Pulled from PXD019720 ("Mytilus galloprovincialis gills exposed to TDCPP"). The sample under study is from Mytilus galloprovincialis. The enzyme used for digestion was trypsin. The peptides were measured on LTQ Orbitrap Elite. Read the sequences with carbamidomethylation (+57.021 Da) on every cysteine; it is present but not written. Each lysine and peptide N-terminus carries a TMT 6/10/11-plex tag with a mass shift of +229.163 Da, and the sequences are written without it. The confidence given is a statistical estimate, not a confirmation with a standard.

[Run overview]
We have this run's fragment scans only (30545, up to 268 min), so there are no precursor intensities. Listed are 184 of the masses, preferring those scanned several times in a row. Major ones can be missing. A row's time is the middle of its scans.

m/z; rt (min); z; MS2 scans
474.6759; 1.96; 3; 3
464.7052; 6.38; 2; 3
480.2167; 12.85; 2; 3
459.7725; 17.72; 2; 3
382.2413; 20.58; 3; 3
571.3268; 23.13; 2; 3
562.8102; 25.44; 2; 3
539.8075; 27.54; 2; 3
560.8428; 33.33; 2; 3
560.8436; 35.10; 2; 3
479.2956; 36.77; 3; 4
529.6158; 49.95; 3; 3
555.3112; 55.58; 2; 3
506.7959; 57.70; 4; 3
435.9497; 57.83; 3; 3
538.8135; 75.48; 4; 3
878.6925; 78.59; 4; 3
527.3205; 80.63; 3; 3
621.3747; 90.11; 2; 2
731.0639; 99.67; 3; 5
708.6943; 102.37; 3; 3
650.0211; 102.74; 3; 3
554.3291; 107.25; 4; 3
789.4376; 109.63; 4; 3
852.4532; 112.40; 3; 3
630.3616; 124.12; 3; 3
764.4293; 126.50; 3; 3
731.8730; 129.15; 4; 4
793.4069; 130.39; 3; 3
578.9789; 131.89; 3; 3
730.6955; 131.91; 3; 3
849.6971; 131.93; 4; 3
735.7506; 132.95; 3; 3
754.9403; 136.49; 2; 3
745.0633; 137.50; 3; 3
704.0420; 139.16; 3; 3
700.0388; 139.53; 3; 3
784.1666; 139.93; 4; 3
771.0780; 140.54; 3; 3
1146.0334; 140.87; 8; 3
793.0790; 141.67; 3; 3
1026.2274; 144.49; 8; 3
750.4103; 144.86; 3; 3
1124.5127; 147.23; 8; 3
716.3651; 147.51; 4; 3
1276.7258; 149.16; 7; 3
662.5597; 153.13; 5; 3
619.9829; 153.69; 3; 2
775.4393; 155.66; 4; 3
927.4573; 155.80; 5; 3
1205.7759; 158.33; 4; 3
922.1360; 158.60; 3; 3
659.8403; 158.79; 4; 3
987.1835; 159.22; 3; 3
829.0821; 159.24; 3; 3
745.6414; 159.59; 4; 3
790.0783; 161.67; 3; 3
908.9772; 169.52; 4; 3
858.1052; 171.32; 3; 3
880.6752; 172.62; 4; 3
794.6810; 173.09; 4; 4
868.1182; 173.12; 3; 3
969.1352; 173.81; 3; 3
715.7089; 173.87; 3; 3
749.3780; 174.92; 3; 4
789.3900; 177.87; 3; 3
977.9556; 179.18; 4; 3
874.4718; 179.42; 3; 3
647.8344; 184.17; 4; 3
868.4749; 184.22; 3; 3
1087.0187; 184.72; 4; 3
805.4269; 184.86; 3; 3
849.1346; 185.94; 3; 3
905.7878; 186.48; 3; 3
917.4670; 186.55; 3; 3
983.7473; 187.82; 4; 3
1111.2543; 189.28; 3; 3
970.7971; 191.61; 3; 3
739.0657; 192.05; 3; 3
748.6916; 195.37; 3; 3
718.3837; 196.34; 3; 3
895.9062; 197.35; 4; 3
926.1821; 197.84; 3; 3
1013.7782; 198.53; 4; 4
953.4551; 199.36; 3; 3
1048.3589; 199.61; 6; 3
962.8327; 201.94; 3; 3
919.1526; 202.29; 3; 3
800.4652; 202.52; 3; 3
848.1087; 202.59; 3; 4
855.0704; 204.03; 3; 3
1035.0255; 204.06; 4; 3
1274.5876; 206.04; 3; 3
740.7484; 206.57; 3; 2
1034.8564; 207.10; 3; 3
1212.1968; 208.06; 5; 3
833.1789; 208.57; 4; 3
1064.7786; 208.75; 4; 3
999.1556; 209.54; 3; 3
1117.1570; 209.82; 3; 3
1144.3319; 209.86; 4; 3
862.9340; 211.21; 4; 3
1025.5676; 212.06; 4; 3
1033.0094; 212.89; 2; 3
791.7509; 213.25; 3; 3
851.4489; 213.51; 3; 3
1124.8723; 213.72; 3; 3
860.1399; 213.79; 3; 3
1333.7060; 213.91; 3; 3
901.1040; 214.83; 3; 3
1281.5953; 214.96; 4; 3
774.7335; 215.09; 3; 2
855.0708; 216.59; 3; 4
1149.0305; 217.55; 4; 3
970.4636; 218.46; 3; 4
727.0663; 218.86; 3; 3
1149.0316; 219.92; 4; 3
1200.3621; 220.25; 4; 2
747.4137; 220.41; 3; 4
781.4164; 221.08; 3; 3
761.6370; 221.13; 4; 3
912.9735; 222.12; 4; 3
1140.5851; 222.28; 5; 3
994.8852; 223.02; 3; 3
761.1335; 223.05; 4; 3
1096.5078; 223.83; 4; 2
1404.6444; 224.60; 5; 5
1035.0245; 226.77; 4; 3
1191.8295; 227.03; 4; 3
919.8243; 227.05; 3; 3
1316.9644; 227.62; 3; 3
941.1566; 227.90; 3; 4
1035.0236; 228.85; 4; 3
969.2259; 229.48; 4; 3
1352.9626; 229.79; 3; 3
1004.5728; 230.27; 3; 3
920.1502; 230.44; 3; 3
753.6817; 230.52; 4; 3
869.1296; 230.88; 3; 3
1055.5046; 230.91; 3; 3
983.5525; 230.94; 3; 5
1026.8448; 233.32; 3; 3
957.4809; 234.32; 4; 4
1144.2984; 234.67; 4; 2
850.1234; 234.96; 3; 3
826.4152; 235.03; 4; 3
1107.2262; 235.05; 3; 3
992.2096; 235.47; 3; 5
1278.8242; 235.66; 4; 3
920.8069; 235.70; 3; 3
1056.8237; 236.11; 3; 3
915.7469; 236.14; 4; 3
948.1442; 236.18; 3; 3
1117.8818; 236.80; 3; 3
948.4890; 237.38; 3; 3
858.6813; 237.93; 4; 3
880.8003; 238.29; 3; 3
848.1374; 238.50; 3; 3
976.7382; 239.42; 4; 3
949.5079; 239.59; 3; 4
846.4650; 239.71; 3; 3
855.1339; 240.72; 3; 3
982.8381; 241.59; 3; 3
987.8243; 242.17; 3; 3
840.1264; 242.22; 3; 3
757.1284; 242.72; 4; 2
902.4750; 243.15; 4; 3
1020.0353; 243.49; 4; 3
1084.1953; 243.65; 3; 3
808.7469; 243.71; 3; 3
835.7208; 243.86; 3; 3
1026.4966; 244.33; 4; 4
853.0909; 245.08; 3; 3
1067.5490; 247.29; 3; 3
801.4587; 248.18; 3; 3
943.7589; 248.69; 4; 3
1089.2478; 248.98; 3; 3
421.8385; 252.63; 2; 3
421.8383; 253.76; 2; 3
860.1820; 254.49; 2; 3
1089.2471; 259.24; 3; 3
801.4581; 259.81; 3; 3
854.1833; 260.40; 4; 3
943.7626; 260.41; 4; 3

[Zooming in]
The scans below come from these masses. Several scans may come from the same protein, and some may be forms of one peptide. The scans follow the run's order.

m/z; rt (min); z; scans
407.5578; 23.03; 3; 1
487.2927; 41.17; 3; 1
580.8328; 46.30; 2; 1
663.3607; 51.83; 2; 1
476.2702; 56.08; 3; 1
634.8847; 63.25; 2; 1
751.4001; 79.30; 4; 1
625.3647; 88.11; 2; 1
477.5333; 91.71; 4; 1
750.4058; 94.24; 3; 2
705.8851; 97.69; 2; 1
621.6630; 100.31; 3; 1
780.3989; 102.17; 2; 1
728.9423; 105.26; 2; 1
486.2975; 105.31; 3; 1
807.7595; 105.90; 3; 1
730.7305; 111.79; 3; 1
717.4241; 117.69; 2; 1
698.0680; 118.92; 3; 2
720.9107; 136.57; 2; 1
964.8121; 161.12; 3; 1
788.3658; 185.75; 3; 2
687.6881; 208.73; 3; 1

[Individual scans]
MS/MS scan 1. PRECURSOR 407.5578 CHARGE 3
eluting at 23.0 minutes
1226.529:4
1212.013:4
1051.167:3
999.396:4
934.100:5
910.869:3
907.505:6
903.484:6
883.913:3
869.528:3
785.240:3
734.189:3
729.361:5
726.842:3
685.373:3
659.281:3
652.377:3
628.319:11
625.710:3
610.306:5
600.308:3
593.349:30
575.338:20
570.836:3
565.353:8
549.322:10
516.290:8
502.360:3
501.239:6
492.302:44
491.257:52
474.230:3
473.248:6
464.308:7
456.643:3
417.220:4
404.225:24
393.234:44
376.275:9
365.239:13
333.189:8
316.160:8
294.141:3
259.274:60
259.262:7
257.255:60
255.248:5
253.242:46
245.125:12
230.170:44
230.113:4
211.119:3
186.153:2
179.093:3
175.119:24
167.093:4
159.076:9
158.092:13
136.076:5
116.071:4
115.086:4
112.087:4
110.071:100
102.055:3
Assignments: 175.119: y1 +R, 333.189: y3 +AS, 404.225: y4 +A, 491.257: y5 +S, 628.319: y6 +H, 729.361: y7 +T, 393.234: b1 +Y, 492.302: b2 +V, 593.349: b3 +T, 158.092: y1-NH3, 245.125: y2-NH3, 316.160: y3-NH3, 473.248: y5-H2O, 474.230: y5-NH3, 610.306: y6-H2O, 575.338: b3-H2O, 365.239: a1, 464.308: a2, 565.353: a3, 159.076: int(SA), 230.113: int(SAA), 110.071: H immonium, 112.087: R-NH3 immonium, 136.076: Y immonium, 230.170: cleaved tag
Proposed sequence: YVTHSAASR, probability 99%
Protein: Hemicentin (MGAL_10B052986, A0A8B6GHQ6)

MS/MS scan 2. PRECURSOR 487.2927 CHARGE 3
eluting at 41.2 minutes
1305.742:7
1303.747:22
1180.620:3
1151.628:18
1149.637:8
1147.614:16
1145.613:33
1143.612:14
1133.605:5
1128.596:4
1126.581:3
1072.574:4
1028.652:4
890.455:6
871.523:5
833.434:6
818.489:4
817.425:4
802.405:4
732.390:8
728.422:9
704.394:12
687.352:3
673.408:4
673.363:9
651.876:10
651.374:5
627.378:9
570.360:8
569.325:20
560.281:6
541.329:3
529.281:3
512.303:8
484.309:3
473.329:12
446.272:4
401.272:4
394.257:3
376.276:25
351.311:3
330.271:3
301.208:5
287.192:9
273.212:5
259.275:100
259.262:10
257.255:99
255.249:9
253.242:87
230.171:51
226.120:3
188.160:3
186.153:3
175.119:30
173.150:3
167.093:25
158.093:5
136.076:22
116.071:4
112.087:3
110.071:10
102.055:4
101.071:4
Assignments: 175.119: y1 +R, 560.281: y4 +QQE, 673.363: y5 +L, 802.405: y6 +E, 301.208: b1 +A, 394.257: b3++ +KE, 1028.652: b5 +LQ, 158.093: y1-NH3, 273.212: a1, 101.071: Q immonium, 102.055: E immonium, 112.087: R-NH3 immonium, 230.171: cleaved tag
Proposed sequence: AKELQQER, probability 90%
Protein: Coatomer subunit delta (MGAL_10B042941, A0A8B6E248)

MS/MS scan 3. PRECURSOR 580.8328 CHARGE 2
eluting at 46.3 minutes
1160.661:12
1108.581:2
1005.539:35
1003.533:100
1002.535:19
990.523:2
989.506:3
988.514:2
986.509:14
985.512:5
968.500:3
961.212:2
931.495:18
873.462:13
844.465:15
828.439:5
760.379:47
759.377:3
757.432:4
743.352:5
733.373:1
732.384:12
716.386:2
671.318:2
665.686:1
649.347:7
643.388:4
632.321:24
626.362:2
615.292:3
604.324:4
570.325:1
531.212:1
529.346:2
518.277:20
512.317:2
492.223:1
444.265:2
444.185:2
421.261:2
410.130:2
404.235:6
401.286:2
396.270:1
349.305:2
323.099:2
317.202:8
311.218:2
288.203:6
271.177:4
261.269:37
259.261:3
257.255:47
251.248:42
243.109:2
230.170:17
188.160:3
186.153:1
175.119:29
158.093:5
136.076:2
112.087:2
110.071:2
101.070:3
Assignments: 175.119: y1 +R, 288.203: y2 +L, 401.286: y3 +I, 529.346: y4 +Q, 643.388: y5 +N, 757.432: y6 +N, 844.465: y7 +S, 317.202: b1 +S, 404.235: b2 +S, 518.277: b3 +N, 632.321: b4 +N, 760.379: b5 +Q, 873.462: b6 +I, 158.093: y1-NH3, 271.177: y2-NH3, 512.317: y4-NH3, 626.362: y5-NH3, 615.292: b4-NH3, 743.352: b5-NH3, 604.324: a4, 732.384: a5, 1160.661: precursor, 444.185: int(SNNQ), 101.070: Q immonium, 112.087: R-NH3 immonium, 230.170: cleaved tag
Proposed sequence: SSNNQILR, probability 99%
Protein: Hemicentin (MGAL_10B052986, A0A8B6GHQ6)

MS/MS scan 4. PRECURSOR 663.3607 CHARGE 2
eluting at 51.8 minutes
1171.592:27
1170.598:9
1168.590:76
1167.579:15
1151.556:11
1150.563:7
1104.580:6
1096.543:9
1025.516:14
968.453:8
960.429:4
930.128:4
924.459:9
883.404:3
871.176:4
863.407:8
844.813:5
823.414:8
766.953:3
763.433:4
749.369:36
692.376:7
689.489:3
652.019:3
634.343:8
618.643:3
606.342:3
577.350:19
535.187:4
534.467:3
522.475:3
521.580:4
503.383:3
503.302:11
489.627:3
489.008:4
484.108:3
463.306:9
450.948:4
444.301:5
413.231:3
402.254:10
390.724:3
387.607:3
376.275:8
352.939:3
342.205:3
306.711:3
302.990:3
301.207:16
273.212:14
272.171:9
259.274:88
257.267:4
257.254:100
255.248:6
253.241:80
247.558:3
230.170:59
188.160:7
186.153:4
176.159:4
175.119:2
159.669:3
Assignments: 376.275: y1 +K, 463.306: y2 +S, 577.350: y3 +N, 692.376: y4 +D, 823.414: y5 +M, 924.459: y6 +T, 1025.516: y7 +T, 301.207: b1 +A, 402.254: b2 +T, 503.302: b3 +T, 634.343: b4 +M, 749.369: b5 +D, 863.407: b6 +N, 273.212: a1, 230.170: cleaved tag
Proposed sequence: ATTMDNSK, probability 99%
Protein: Hemicentin (MGAL_10B052986, A0A8B6GHQ6)

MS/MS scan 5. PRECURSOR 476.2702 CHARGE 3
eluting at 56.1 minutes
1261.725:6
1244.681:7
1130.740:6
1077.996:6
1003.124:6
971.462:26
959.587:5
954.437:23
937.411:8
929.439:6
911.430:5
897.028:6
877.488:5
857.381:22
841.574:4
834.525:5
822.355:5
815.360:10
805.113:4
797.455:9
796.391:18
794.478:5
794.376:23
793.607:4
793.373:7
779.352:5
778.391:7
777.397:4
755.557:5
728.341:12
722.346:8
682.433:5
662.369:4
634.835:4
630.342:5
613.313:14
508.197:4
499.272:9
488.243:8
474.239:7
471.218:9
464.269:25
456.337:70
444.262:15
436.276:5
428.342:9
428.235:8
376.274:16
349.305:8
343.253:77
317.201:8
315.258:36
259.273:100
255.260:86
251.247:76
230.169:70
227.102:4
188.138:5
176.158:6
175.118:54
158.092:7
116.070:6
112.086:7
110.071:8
Assignments: 175.118: y1 +R, 630.342: y5, 971.462: y8 +PED, 343.253: b1 +L, 456.337: b2 +I, 682.433: b4 +PE, 797.455: b5 +D, 158.092: y1-NH3, 428.235: y3-NH3, 499.272: y4-NH3, 613.313: y5-NH3, 728.341: y6-NH3, 857.381: y7-NH3, 954.437: y8-NH3, 315.258: a1, 428.342: a2, 112.086: R-NH3 immonium, 230.169: cleaved tag
Proposed sequence: LIPEDNANRR, probability 99%
Protein: Solute carrier family 35 member F6 (MGAL_10B033047, A0A8B6CL58)

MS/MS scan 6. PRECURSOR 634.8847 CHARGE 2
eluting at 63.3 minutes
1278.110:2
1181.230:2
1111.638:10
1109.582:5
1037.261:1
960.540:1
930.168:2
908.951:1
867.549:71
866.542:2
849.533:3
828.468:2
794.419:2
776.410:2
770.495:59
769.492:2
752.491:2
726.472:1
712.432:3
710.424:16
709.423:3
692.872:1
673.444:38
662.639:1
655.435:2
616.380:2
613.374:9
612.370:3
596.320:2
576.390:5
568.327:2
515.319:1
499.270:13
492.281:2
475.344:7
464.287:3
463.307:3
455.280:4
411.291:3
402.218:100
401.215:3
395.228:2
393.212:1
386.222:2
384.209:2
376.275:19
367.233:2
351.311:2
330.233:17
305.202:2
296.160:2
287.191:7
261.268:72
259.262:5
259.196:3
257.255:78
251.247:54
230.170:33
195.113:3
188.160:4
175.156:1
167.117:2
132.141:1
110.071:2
Assignments: 376.275: y1 +K, 475.344: y2 +V, 576.390: y3 +T, 673.444: y4 +P, 770.495: y5 +P, 867.549: y6 +P, 287.191: b1 +G, 402.218: b2 +D, 499.270: b3 +P, 596.320: b4 +P, 794.419: b6 +PT, 655.435: y4-H2O, 752.491: y5-H2O, 849.533: y6-H2O, 384.209: b2-H2O, 776.410: b6-H2O, 259.196: a1, 568.327: a4, 167.117: int(PP-CO), 195.113: int(PP), 296.160: int(PPT), 393.212: int(PPPT), 395.228: int(PPTV), 492.281: int(PPPTV), 230.170: cleaved tag
Proposed sequence: GDPPPTVK, probability 99%
Protein: Hemicentin (MGAL_10B052986, A0A8B6GHQ6)

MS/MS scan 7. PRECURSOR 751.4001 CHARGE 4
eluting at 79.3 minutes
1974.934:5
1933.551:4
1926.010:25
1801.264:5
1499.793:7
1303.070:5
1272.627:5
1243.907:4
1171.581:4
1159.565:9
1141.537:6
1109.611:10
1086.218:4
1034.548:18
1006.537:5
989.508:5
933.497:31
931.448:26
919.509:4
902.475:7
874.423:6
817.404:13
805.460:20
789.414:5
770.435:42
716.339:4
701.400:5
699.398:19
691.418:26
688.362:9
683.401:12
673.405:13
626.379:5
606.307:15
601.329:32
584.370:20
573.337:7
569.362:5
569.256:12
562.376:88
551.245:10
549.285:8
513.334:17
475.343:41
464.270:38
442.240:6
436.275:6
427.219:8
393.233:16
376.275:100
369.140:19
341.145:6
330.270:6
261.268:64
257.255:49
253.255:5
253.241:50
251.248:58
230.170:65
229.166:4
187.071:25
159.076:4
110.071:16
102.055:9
Assignments: 376.275: y1 +K, 475.343: y2 +V, 562.376: y3 +S, 691.418: y4 +E, 805.460: y5 +N, 919.509: y6 +N, 1006.537: y7 +S, 393.233: b1 +Y, 464.270: b2 +A, 601.329: b3 +H, 688.362: b4 +S, 817.404: b5 +E, 874.423: b6 +G, 931.448: b7 +G, 1499.793: b10 +PNK, 1926.010: b14, 673.405: y4-H2O, 902.475: y6-NH3, 989.508: y7-NH3, 436.275: a2, 573.337: a3, 789.414: a5, 159.076: int(AS), 187.071: int(EG), 341.145: int(EGGP), 427.219: int(PTID), 569.362: int(PNK), 626.379: int(GPNK), 102.055: E immonium, 110.071: H immonium, 230.170: cleaved tag
Proposed sequence: YAHSEGGPNKPTIDASNNESVK, probability 99%
Protein: Domain of unknown function with conserved HDNR motif domain-containing protein (MGAL_10B056787, A0A8B6DWI9)

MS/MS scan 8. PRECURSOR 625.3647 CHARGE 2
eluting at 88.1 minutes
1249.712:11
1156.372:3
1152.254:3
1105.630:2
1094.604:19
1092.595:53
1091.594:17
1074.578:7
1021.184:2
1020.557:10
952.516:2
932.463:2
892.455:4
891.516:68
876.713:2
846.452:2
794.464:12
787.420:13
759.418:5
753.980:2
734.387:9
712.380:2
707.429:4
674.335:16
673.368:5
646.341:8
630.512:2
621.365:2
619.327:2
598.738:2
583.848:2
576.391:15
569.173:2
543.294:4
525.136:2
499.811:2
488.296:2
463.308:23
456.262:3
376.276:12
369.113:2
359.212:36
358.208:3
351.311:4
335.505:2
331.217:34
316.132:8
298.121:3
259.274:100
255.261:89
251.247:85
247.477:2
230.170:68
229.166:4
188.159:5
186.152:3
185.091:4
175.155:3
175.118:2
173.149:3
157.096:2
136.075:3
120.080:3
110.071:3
Assignments: 376.276: y1 +K, 463.308: y2 +S, 576.391: y3 +I, 707.429: y4 +M, 794.464: y5 +S, 891.516: y6 +P, 359.212: b1 +E, 456.262: b2 +P, 543.294: b3 +S, 674.335: b4 +M, 787.420: b5 +I, 331.217: a1, 646.341: a4, 1249.712: precursor, 298.121: int(PSM-H2O), 316.132: int(PSM), 230.170: cleaved tag
Proposed sequence: EPSMISK, probability 99%
Protein: Hemicentin (MGAL_10B052986, A0A8B6GHQ6)

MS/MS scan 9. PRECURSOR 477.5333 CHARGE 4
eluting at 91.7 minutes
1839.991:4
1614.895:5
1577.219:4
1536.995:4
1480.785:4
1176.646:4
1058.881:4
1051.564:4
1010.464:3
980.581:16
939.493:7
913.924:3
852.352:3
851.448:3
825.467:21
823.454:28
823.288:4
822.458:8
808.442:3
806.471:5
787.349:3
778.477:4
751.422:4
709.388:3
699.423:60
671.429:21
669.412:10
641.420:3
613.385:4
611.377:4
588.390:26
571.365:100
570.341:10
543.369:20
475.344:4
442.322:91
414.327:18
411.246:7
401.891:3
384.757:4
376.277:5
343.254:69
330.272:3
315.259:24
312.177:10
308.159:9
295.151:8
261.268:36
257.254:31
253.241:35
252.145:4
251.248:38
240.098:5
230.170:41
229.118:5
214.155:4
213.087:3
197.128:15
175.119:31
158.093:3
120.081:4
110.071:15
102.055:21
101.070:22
Assignments: 175.119: y1 +R, 312.177: y2 +H, 411.246: y3 +V, 384.757: y4++ +K, 980.581: y6 +PD, 343.254: b1 +L, 442.322: b2 +V, 571.365: b3 +E, 699.423: b4 +Q, 158.093: y1-NH3, 295.151: y2-NH3, 315.259: a1, 414.327: a2, 543.369: a3, 671.429: a4, 213.087: int(DP), 229.118: int(VE), 570.341: int(PDK), 669.412: int(PDKV), 806.471: int(PDKVH), 101.070: Q immonium, 102.055: E immonium, 110.071: H immonium, 230.170: cleaved tag
Proposed sequence: LVEQIDPDKVHR, probability 99%
Protein: Dynein heavy chain, axonemal (MGAL_10B022464, A0A8B6CV28)

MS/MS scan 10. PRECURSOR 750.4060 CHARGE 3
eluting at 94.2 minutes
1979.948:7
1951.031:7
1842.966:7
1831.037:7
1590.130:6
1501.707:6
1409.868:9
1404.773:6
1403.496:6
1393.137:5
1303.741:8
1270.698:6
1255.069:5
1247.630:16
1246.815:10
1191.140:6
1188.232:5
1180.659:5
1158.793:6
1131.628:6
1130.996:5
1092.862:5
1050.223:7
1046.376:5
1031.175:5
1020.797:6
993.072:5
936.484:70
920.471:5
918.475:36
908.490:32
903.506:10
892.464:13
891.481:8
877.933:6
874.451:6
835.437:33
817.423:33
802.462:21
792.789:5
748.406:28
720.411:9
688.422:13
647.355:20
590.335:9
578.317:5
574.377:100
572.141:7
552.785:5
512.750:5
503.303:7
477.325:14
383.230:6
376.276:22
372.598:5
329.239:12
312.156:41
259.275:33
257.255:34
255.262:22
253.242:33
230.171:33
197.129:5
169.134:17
Assignments: 376.276: y1 +K, 477.325: y2 +T, 574.377: y3 +P, 688.422: y4 +N, 802.462: y5 +N, 903.506: y6 +T, 329.239: b1 +V, 503.303: b3 +SS, 590.335: b4 +S, 647.355: b5 +G, 748.406: b6 +T, 835.437: b7 +S, 936.484: b8 +T, 1247.630: b11 +PVD, 817.423: b7-H2O, 918.475: b8-H2O, 720.411: a6, 908.490: a8, 169.134: int(PV-CO), 197.129: int(PV), 312.156: int(PVD), 230.171: cleaved tag
Proposed sequence: VSSSGTSTPVDVTNNPTK, probability 99%
Protein: Hemicentin (MGAL_10B052986, A0A8B6GHQ6)

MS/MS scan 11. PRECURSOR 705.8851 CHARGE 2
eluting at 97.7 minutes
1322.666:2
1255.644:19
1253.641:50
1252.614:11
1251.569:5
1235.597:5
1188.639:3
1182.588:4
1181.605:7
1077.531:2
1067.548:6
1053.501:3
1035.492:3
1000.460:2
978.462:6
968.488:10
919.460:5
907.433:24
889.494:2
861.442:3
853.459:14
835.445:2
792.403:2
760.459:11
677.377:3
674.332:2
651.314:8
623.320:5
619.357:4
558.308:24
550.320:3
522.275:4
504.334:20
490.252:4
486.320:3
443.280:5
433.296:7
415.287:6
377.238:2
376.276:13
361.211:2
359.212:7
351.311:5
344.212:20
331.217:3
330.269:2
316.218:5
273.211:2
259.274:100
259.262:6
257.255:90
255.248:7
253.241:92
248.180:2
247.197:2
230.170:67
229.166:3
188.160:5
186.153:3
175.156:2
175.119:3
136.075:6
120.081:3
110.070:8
Assignments: 376.276: y1 +K, 433.296: y2 +G, 504.334: y3 +A, 619.357: y4 +D, 853.459: y6 +FS, 968.488: y7 +D, 1067.548: y8 +V, 344.212: b1 +N, 443.280: b2 +V, 558.308: b3 +D, 792.403: b5 +FS, 907.433: b6 +D, 978.462: b7 +A, 1035.492: b8 +G, 486.320: y3-H2O, 835.445: y6-H2O, 316.218: a1, 415.287: a2, 120.081: F immonium, 230.170: cleaved tag
Proposed sequence: NVDFSDAGK, probability 99%
Protein: Hemicentin (MGAL_10B052986, A0A8B6GHQ6)

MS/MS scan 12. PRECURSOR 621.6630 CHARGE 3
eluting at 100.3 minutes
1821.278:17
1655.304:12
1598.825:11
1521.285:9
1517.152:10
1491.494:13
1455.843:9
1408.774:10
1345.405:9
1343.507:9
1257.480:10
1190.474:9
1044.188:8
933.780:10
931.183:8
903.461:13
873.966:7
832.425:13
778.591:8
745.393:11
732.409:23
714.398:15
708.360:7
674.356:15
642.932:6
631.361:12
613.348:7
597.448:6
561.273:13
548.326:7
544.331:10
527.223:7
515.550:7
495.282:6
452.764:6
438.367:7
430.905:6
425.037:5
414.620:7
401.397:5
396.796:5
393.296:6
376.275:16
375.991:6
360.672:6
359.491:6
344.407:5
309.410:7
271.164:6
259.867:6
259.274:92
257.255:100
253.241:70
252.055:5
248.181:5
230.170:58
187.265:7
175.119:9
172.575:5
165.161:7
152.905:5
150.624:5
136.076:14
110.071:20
Assignments: 175.119: y1 +R, 561.273: y5, 674.356: y6 +I, 745.393: y7 +A, 832.425: y8 +S, 903.461: y9 +A, 544.331: b4, 631.361: b5 +S, 732.409: b6 +T, 613.348: b5-H2O, 714.398: b6-H2O, 230.170: cleaved tag
Proposed sequence: GGVTSTIDASAISNNAR, probability 99%
Protein: Hemicentin (MGAL_10B052986, A0A8B6GHQ6)

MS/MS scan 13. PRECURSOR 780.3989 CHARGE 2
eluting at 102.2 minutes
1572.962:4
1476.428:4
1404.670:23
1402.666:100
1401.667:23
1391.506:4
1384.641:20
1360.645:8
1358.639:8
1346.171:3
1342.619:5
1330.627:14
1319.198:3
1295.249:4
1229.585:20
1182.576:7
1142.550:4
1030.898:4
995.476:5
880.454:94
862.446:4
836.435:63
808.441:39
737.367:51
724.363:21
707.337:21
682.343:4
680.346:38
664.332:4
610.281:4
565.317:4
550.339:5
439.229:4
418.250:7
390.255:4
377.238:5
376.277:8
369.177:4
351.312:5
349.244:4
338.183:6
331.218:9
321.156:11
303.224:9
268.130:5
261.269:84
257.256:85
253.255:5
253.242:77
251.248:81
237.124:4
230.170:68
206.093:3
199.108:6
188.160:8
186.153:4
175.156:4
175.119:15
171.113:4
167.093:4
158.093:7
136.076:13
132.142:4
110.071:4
Assignments: 175.119: y1 +R, 338.183: y2 +Y, 439.229: y3 +T, 724.363: y6 +PTS, 880.454: y8 +GV, 995.476: y9 +D, 1142.550: y10 +F, 1229.585: y11 +S, 331.218: b1 +T, 418.250: b2 +S, 565.317: b3 +F, 680.346: b4 +D, 737.367: b5 +G, 836.435: b6 +V, 158.093: y1-NH3, 321.156: y2-NH3, 610.281: y5-NH3, 707.337: y6-NH3, 862.446: y8-H2O, 303.224: a1, 390.255: a2, 808.441: a6, 369.177: int(DGVP), 136.076: Y immonium, 230.170: cleaved tag
Proposed sequence: TSFDGVPTSTYR, probability 99%
Protein: Domain of unknown function with conserved HDNR motif domain-containing protein (MGAL_10B056787, A0A8B6DWI9)

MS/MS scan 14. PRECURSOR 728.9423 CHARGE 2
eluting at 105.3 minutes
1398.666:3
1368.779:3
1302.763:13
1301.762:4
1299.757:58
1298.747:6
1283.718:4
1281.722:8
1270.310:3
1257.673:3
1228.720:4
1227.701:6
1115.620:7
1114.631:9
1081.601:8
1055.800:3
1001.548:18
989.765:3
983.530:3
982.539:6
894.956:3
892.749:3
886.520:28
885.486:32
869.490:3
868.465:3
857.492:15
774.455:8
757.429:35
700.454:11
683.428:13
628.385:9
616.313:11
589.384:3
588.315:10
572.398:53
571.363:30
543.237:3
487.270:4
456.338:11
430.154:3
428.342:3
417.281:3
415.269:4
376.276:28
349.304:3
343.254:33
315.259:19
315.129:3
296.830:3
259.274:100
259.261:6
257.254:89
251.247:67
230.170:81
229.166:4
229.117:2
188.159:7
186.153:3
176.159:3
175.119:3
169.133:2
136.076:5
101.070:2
Assignments: 376.276: y1 +K, 572.398: y3 +PV, 700.454: y4 +Q, 886.520: y6 +GE, 1001.548: y7 +D, 1114.631: y8 +I, 343.254: b1 +L, 456.338: b2 +I, 571.363: b3 +D, 628.385: b4 +G, 757.429: b5 +E, 885.486: b6 +Q, 982.539: b7 +P, 1081.601: b8 +V, 683.428: y4-NH3, 869.490: y6-NH3, 983.530: y7-H2O, 868.465: b6-NH3, 315.259: a1, 428.342: a2, 857.492: a6, 315.129: int(GEQ), 430.154: int(DGEQ), 101.070: Q immonium, 230.170: cleaved tag
Proposed sequence: LIDGEQPVK, probability 99%
Protein: Coatomer subunit delta (MGAL_10B042941, A0A8B6E248)

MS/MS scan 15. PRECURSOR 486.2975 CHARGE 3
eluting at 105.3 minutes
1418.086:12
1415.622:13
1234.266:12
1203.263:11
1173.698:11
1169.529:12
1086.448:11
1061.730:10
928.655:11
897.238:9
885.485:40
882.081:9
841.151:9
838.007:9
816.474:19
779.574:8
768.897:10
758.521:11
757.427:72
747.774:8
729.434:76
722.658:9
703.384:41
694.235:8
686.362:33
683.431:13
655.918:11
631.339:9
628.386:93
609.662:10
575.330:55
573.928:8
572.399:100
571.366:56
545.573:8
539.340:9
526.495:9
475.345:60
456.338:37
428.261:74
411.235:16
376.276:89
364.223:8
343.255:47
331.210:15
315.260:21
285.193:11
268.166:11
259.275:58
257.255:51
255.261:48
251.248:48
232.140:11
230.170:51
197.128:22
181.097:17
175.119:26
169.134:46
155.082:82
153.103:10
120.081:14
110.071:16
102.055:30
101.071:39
Same neutral mass as scan 14, at another charge and at about the same time. Shared peaks include scan 14's b1, b2, b3, b4, b5, b6, y1 and y3.
Assignments: 376.276: y1 +K, 475.345: y2 +V, 572.399: y3 +P, 343.255: b1 +L, 456.338: b2 +I, 571.366: b3 +D, 628.386: b4 +G, 757.427: b5 +E, 885.485: b6 +Q, 683.431: y4-NH3, 315.260: a1, 729.434: a5, 101.071: Q immonium, 102.055: E immonium, 230.170: cleaved tag
Proposed sequence: LIDGEQPVK, probability 99%
Protein: Coatomer subunit delta (MGAL_10B042941, A0A8B6E248)

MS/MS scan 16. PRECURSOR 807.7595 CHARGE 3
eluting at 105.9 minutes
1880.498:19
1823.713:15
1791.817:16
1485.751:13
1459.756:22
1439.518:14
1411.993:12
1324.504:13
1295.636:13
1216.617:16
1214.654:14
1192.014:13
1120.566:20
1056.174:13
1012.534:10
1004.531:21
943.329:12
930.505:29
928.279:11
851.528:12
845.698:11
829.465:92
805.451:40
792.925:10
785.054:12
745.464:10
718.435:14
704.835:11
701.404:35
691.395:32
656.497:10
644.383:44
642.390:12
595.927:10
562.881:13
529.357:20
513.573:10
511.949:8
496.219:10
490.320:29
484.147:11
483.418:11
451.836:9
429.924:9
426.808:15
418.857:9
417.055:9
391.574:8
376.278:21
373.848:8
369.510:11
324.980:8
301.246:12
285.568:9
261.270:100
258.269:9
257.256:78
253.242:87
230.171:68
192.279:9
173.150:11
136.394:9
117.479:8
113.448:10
Assignments: 376.278: y1 +K, 490.320: y2 +N, 691.395: y4 +SN, 1004.531: y7 +AQN, 529.357: b3 +VSL, 644.383: b4 +D, 701.404: b5 +G, 829.465: b6 +Q, 930.505: b7 +T, 301.246: a1, 230.171: cleaved tag
Proposed sequence: VSLDGQTSTAIDAQNSNNK, probability 99%
Protein: Hemicentin (MGAL_10B052986, A0A8B6GHQ6)

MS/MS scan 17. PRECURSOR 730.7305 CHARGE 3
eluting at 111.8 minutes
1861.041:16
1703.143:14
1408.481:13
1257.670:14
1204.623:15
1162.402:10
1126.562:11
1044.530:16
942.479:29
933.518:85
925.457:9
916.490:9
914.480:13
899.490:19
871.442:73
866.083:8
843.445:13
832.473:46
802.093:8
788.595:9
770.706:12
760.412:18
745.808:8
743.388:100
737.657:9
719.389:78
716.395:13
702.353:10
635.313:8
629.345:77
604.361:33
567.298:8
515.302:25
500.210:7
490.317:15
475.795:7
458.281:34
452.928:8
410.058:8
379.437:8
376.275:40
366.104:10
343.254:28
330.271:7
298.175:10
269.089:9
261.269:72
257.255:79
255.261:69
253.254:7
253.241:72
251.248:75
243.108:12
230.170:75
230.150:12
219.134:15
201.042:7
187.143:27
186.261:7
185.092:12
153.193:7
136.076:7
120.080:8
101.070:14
Assignments: 376.275: y1 +K, 490.317: y2 +N, 604.361: y3 +N, 719.389: y4 +D, 832.473: y5 +I, 933.518: y6 +T, 343.254: b1 +I, 458.281: b2 +D, 515.302: b3 +G, 629.345: b4 +N, 743.388: b5 +N, 871.442: b6 +Q, 942.479: b7 +A, 1257.670: b10 +TTI, 916.490: y6-NH3, 925.457: b7-NH3, 1126.562: b9-H2O, 843.445: a6, 243.108: int(NQ), 101.070: Q immonium, 230.170: cleaved tag
Proposed sequence: IDGNNQATTITIDNNK, probability 99%
Protein: Hemicentin (MGAL_10B052986, A0A8B6GHQ6)

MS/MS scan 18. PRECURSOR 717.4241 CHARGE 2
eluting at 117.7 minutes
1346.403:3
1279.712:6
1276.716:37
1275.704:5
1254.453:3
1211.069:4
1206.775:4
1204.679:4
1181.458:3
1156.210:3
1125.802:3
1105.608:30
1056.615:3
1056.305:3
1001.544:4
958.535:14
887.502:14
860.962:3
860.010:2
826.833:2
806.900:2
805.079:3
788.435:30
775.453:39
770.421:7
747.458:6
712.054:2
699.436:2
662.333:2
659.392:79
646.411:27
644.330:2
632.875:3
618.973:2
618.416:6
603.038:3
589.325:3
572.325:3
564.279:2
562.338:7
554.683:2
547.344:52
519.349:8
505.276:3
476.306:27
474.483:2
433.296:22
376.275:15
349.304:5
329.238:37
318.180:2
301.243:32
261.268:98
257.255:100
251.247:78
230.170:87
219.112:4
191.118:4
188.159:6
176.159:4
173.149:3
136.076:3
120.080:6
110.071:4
Assignments: 376.275: y1 +K, 433.296: y2 +G, 562.338: y3 +E, 659.392: y4 +P, 788.435: y5 +E, 887.502: y6 +V, 958.535: y7 +A, 1105.608: y8 +F, 329.238: b1 +V, 476.306: b2 +F, 547.344: b3 +A, 646.411: b4 +V, 775.453: b5 +E, 1001.544: b7 +PE, 770.421: y5-H2O, 301.243: a1, 519.349: a3, 618.416: a4, 747.458: a5, 191.118: int(FA-CO), 219.112: int(FA), 318.180: int(FAV), 120.080: F immonium, 230.170: cleaved tag
Proposed sequence: VFAVEPEGK, probability 99%
Protein: Serine racemase (MGAL_10B027762, A0A8B6DLN8)

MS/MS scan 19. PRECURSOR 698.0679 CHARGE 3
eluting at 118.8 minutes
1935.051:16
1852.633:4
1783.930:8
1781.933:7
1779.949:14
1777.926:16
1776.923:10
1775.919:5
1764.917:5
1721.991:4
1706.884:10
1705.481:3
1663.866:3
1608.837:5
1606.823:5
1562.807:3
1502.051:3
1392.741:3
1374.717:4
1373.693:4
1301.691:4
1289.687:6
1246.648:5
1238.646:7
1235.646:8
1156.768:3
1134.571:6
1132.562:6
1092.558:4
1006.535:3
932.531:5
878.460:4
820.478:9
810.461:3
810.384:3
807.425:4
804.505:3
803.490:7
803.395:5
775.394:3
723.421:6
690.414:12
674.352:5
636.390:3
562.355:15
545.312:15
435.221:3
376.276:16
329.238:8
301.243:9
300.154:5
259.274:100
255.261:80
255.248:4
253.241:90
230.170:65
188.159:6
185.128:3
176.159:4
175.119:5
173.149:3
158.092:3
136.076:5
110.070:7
Assignments: 376.276: y1 +K, 562.355: y2 +W, 690.414: y3 +Q, 803.490: y4 +L, 932.531: y5 +E, 329.238: b1 +V, 545.312: b3 +TD, 674.352: b4 +E, 803.395: b5 +E, 1289.687: b7 +KE, 636.390: y6-H2O++, 301.243: a1, 230.170: cleaved tag
Proposed sequence: VTDEEKELQWK, probability 99%
Protein: Dynein heavy chain, axonemal (MGAL_10B085379, A0A8B6GIW3)

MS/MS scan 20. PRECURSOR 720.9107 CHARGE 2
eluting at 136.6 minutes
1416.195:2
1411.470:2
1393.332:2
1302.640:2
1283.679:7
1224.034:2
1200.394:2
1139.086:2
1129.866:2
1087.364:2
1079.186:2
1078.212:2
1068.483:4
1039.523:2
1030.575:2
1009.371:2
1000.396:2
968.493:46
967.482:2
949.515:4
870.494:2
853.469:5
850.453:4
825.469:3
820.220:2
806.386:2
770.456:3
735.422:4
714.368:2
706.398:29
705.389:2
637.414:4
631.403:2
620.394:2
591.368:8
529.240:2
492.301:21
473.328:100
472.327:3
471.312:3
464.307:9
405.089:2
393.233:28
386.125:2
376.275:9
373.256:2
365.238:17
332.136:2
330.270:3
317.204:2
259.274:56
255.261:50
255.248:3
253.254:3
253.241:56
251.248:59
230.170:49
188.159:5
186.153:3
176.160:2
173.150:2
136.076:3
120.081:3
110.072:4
Assignments: 376.275: y1 +K, 473.328: y2 +P, 735.422: y4 +FD, 850.453: y5 +D, 949.515: y6 +V, 393.233: b1 +Y, 492.301: b2 +V, 591.368: b3 +V, 706.398: b4 +D, 853.469: b5 +F, 968.493: b6 +D, 1030.575: y7-H2O, 365.238: a1, 464.307: a2, 825.469: a5, 120.081: F immonium, 136.076: Y immonium, 230.170: cleaved tag
Proposed sequence: YVVDFDPK, probability 99%
Protein: Dynein heavy chain, axonemal (MGAL_10B085379, A0A8B6GIW3)

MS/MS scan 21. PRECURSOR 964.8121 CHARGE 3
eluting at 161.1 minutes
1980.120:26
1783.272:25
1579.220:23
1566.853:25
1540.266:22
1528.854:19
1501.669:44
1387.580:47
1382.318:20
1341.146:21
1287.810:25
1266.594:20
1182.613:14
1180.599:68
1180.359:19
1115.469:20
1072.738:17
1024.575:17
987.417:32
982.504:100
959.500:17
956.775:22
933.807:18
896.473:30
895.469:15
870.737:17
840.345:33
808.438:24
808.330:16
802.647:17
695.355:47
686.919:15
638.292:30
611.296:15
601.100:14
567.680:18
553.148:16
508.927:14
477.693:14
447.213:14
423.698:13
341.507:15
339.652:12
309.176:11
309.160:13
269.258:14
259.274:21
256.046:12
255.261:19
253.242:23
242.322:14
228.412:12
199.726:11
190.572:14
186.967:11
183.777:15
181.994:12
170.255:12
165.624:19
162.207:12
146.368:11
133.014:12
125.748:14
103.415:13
Assignments: 638.292: y5, 840.345: y7 +SD, 987.417: y8 +F, 1115.469: y9 +Q, 1387.580: y12 +NSA, 695.355: b5, 808.438: b6 +L, 895.469: b7 +S, 982.504: b8 +S, 1180.599: b10 +PT
Proposed sequence: YSGGTLSSPTLVINSAQFSDEGNYR, probability 90%
Protein: Hemicentin (MGAL_10B052986, A0A8B6GHQ6)

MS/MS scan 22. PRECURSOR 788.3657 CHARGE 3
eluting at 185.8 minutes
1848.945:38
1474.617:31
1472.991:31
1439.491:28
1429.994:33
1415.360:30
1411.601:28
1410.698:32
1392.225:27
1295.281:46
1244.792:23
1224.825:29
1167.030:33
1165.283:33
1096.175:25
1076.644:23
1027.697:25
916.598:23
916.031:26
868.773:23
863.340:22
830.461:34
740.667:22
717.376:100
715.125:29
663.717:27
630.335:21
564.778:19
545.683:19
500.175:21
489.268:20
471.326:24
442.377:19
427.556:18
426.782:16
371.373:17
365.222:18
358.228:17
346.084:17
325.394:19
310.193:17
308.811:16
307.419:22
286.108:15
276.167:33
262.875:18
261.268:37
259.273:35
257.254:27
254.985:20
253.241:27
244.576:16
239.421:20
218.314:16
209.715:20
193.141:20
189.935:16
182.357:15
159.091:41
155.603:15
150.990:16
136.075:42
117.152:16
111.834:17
Assignments: 276.167: y2 +TR, 358.228: b1 +Q, 489.268: b2 +M, 717.376: b4 +ID, 830.461: b5 +I, 136.075: Y immonium, 159.091: W immonium
Proposed sequence: QMIDIYSTWDNNFDDTR, probability 30%
Protein: Dynein heavy chain, axonemal (MGAL_10B085379, A0A8B6GIW3), if the peptide is right

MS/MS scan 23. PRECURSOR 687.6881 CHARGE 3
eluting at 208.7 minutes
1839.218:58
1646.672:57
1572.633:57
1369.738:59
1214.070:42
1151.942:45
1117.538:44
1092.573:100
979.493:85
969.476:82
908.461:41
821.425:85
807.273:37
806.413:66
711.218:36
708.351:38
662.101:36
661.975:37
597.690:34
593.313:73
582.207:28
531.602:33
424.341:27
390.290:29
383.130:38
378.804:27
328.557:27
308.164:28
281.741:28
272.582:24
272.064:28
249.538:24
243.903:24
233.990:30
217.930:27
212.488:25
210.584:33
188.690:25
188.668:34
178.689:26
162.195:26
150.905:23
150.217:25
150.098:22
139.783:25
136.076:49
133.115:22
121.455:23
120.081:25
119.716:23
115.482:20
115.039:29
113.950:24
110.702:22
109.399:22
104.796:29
Assignments: 806.413: y7, 969.476: y8 +Y, 593.313: b3 +ESF, 821.425: b5 +LD, 908.461: b6 +S, 979.493: b7 +A, 1092.573: b8 +L, 120.081: F immonium, 136.076: Y immonium
Proposed sequence: ESFLDSALYFEQGLGR, probability 90%
Protein: Domain of unknown function with conserved HDNR motif domain-containing protein (MGAL_10B056787, A0A8B6DWI9)

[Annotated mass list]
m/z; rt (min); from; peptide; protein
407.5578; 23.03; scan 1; YVTHSAASR; Hemicentin (A0A8B6GHQ6)
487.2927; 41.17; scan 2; AKELQQER; Coatomer subunit delta (A0A8B6E248)
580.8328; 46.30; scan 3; SSNNQILR; Hemicentin (A0A8B6GHQ6)
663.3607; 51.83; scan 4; ATTMDNSK; Hemicentin (A0A8B6GHQ6)
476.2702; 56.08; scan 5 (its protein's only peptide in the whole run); LIPEDNANRR; Solute carrier family 35 member F6 (A0A8B6CL58) (rests on one peptide)
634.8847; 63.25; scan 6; GDPPPTVK; Hemicentin (A0A8B6GHQ6)
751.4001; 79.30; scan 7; YAHSEGGPNKPTIDASNNESVK; Domain of unknown function with conserved HDNR motif domain-containing protein (A0A8B6DWI9)
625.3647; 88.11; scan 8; EPSMISK; Hemicentin (A0A8B6GHQ6)
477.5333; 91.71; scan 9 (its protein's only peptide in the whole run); LVEQIDPDKVHR; Dynein heavy chain, axonemal (A0A8B6CV28) (rests on one peptide)
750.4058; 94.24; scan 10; VSSSGTSTPVDVTNNPTK; Hemicentin (A0A8B6GHQ6)
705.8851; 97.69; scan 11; NVDFSDAGK; Hemicentin (A0A8B6GHQ6)
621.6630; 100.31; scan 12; GGVTSTIDASAISNNAR; Hemicentin (A0A8B6GHQ6)
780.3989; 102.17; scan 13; TSFDGVPTSTYR; Domain of unknown function with conserved HDNR motif domain-containing protein (A0A8B6DWI9)
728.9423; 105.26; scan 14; LIDGEQPVK; Coatomer subunit delta (A0A8B6E248)
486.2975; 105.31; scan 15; LIDGEQPVK; Coatomer subunit delta (A0A8B6E248)
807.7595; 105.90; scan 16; VSLDGQTSTAIDAQNSNNK; Hemicentin (A0A8B6GHQ6)
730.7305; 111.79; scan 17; IDGNNQATTITIDNNK; Hemicentin (A0A8B6GHQ6)
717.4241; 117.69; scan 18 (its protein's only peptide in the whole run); VFAVEPEGK; Serine racemase (A0A8B6DLN8) (rests on one peptide)
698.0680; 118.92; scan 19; VTDEEKELQWK; Dynein heavy chain, axonemal (A0A8B6GIW3)
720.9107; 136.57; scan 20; YVVDFDPK; Dynein heavy chain, axonemal (A0A8B6GIW3)
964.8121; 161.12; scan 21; YSGGTLSSPTLVINSAQFSDEGNYR; Hemicentin (A0A8B6GHQ6)
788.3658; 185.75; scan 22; QMIDIYSTWDNNFDDTR (only a guess); Dynein heavy chain, axonemal (A0A8B6GIW3), if the peptide is right
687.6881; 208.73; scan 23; ESFLDSALYFEQGLGR; Domain of unknown function with conserved HDNR motif domain-containing protein (A0A8B6DWI9)

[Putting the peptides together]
- Scans 1, 3, 4, 6, 8, 10, 11, 12, 16, 17 and 21: 11 peptides of Hemicentin (MGAL_10B052986, A0A8B6GHQ6). These scans cover residues 58-65, 474-481, 997-1015, 1223-1247, 1340-1348, 1515-1531, 2326-2341, 2640-2647, 2732-2749, 3942-3948 and 3987-3995 of its 4073 residues.
- Scans 2, 14 and 15: 2 peptides of Coatomer subunit delta (MGAL_10B042941, A0A8B6E248). These scans cover residues 175-182 and 508-516 of its 531 residues.
- Scans 7, 13 and 23: 3 peptides of Domain of unknown function with conserved HDNR motif domain-containing protein (MGAL_10B056787, A0A8B6DWI9). These scans cover residues 64-79 and 145-178 of its 277 residues.
- Scans 19 and 20: 2 peptides of Dynein heavy chain, axonemal (MGAL_10B085379, A0A8B6GIW3). These scans cover residues 640-647 and 1111-1121 of its 1549 residues. Scan 22 may belong here too.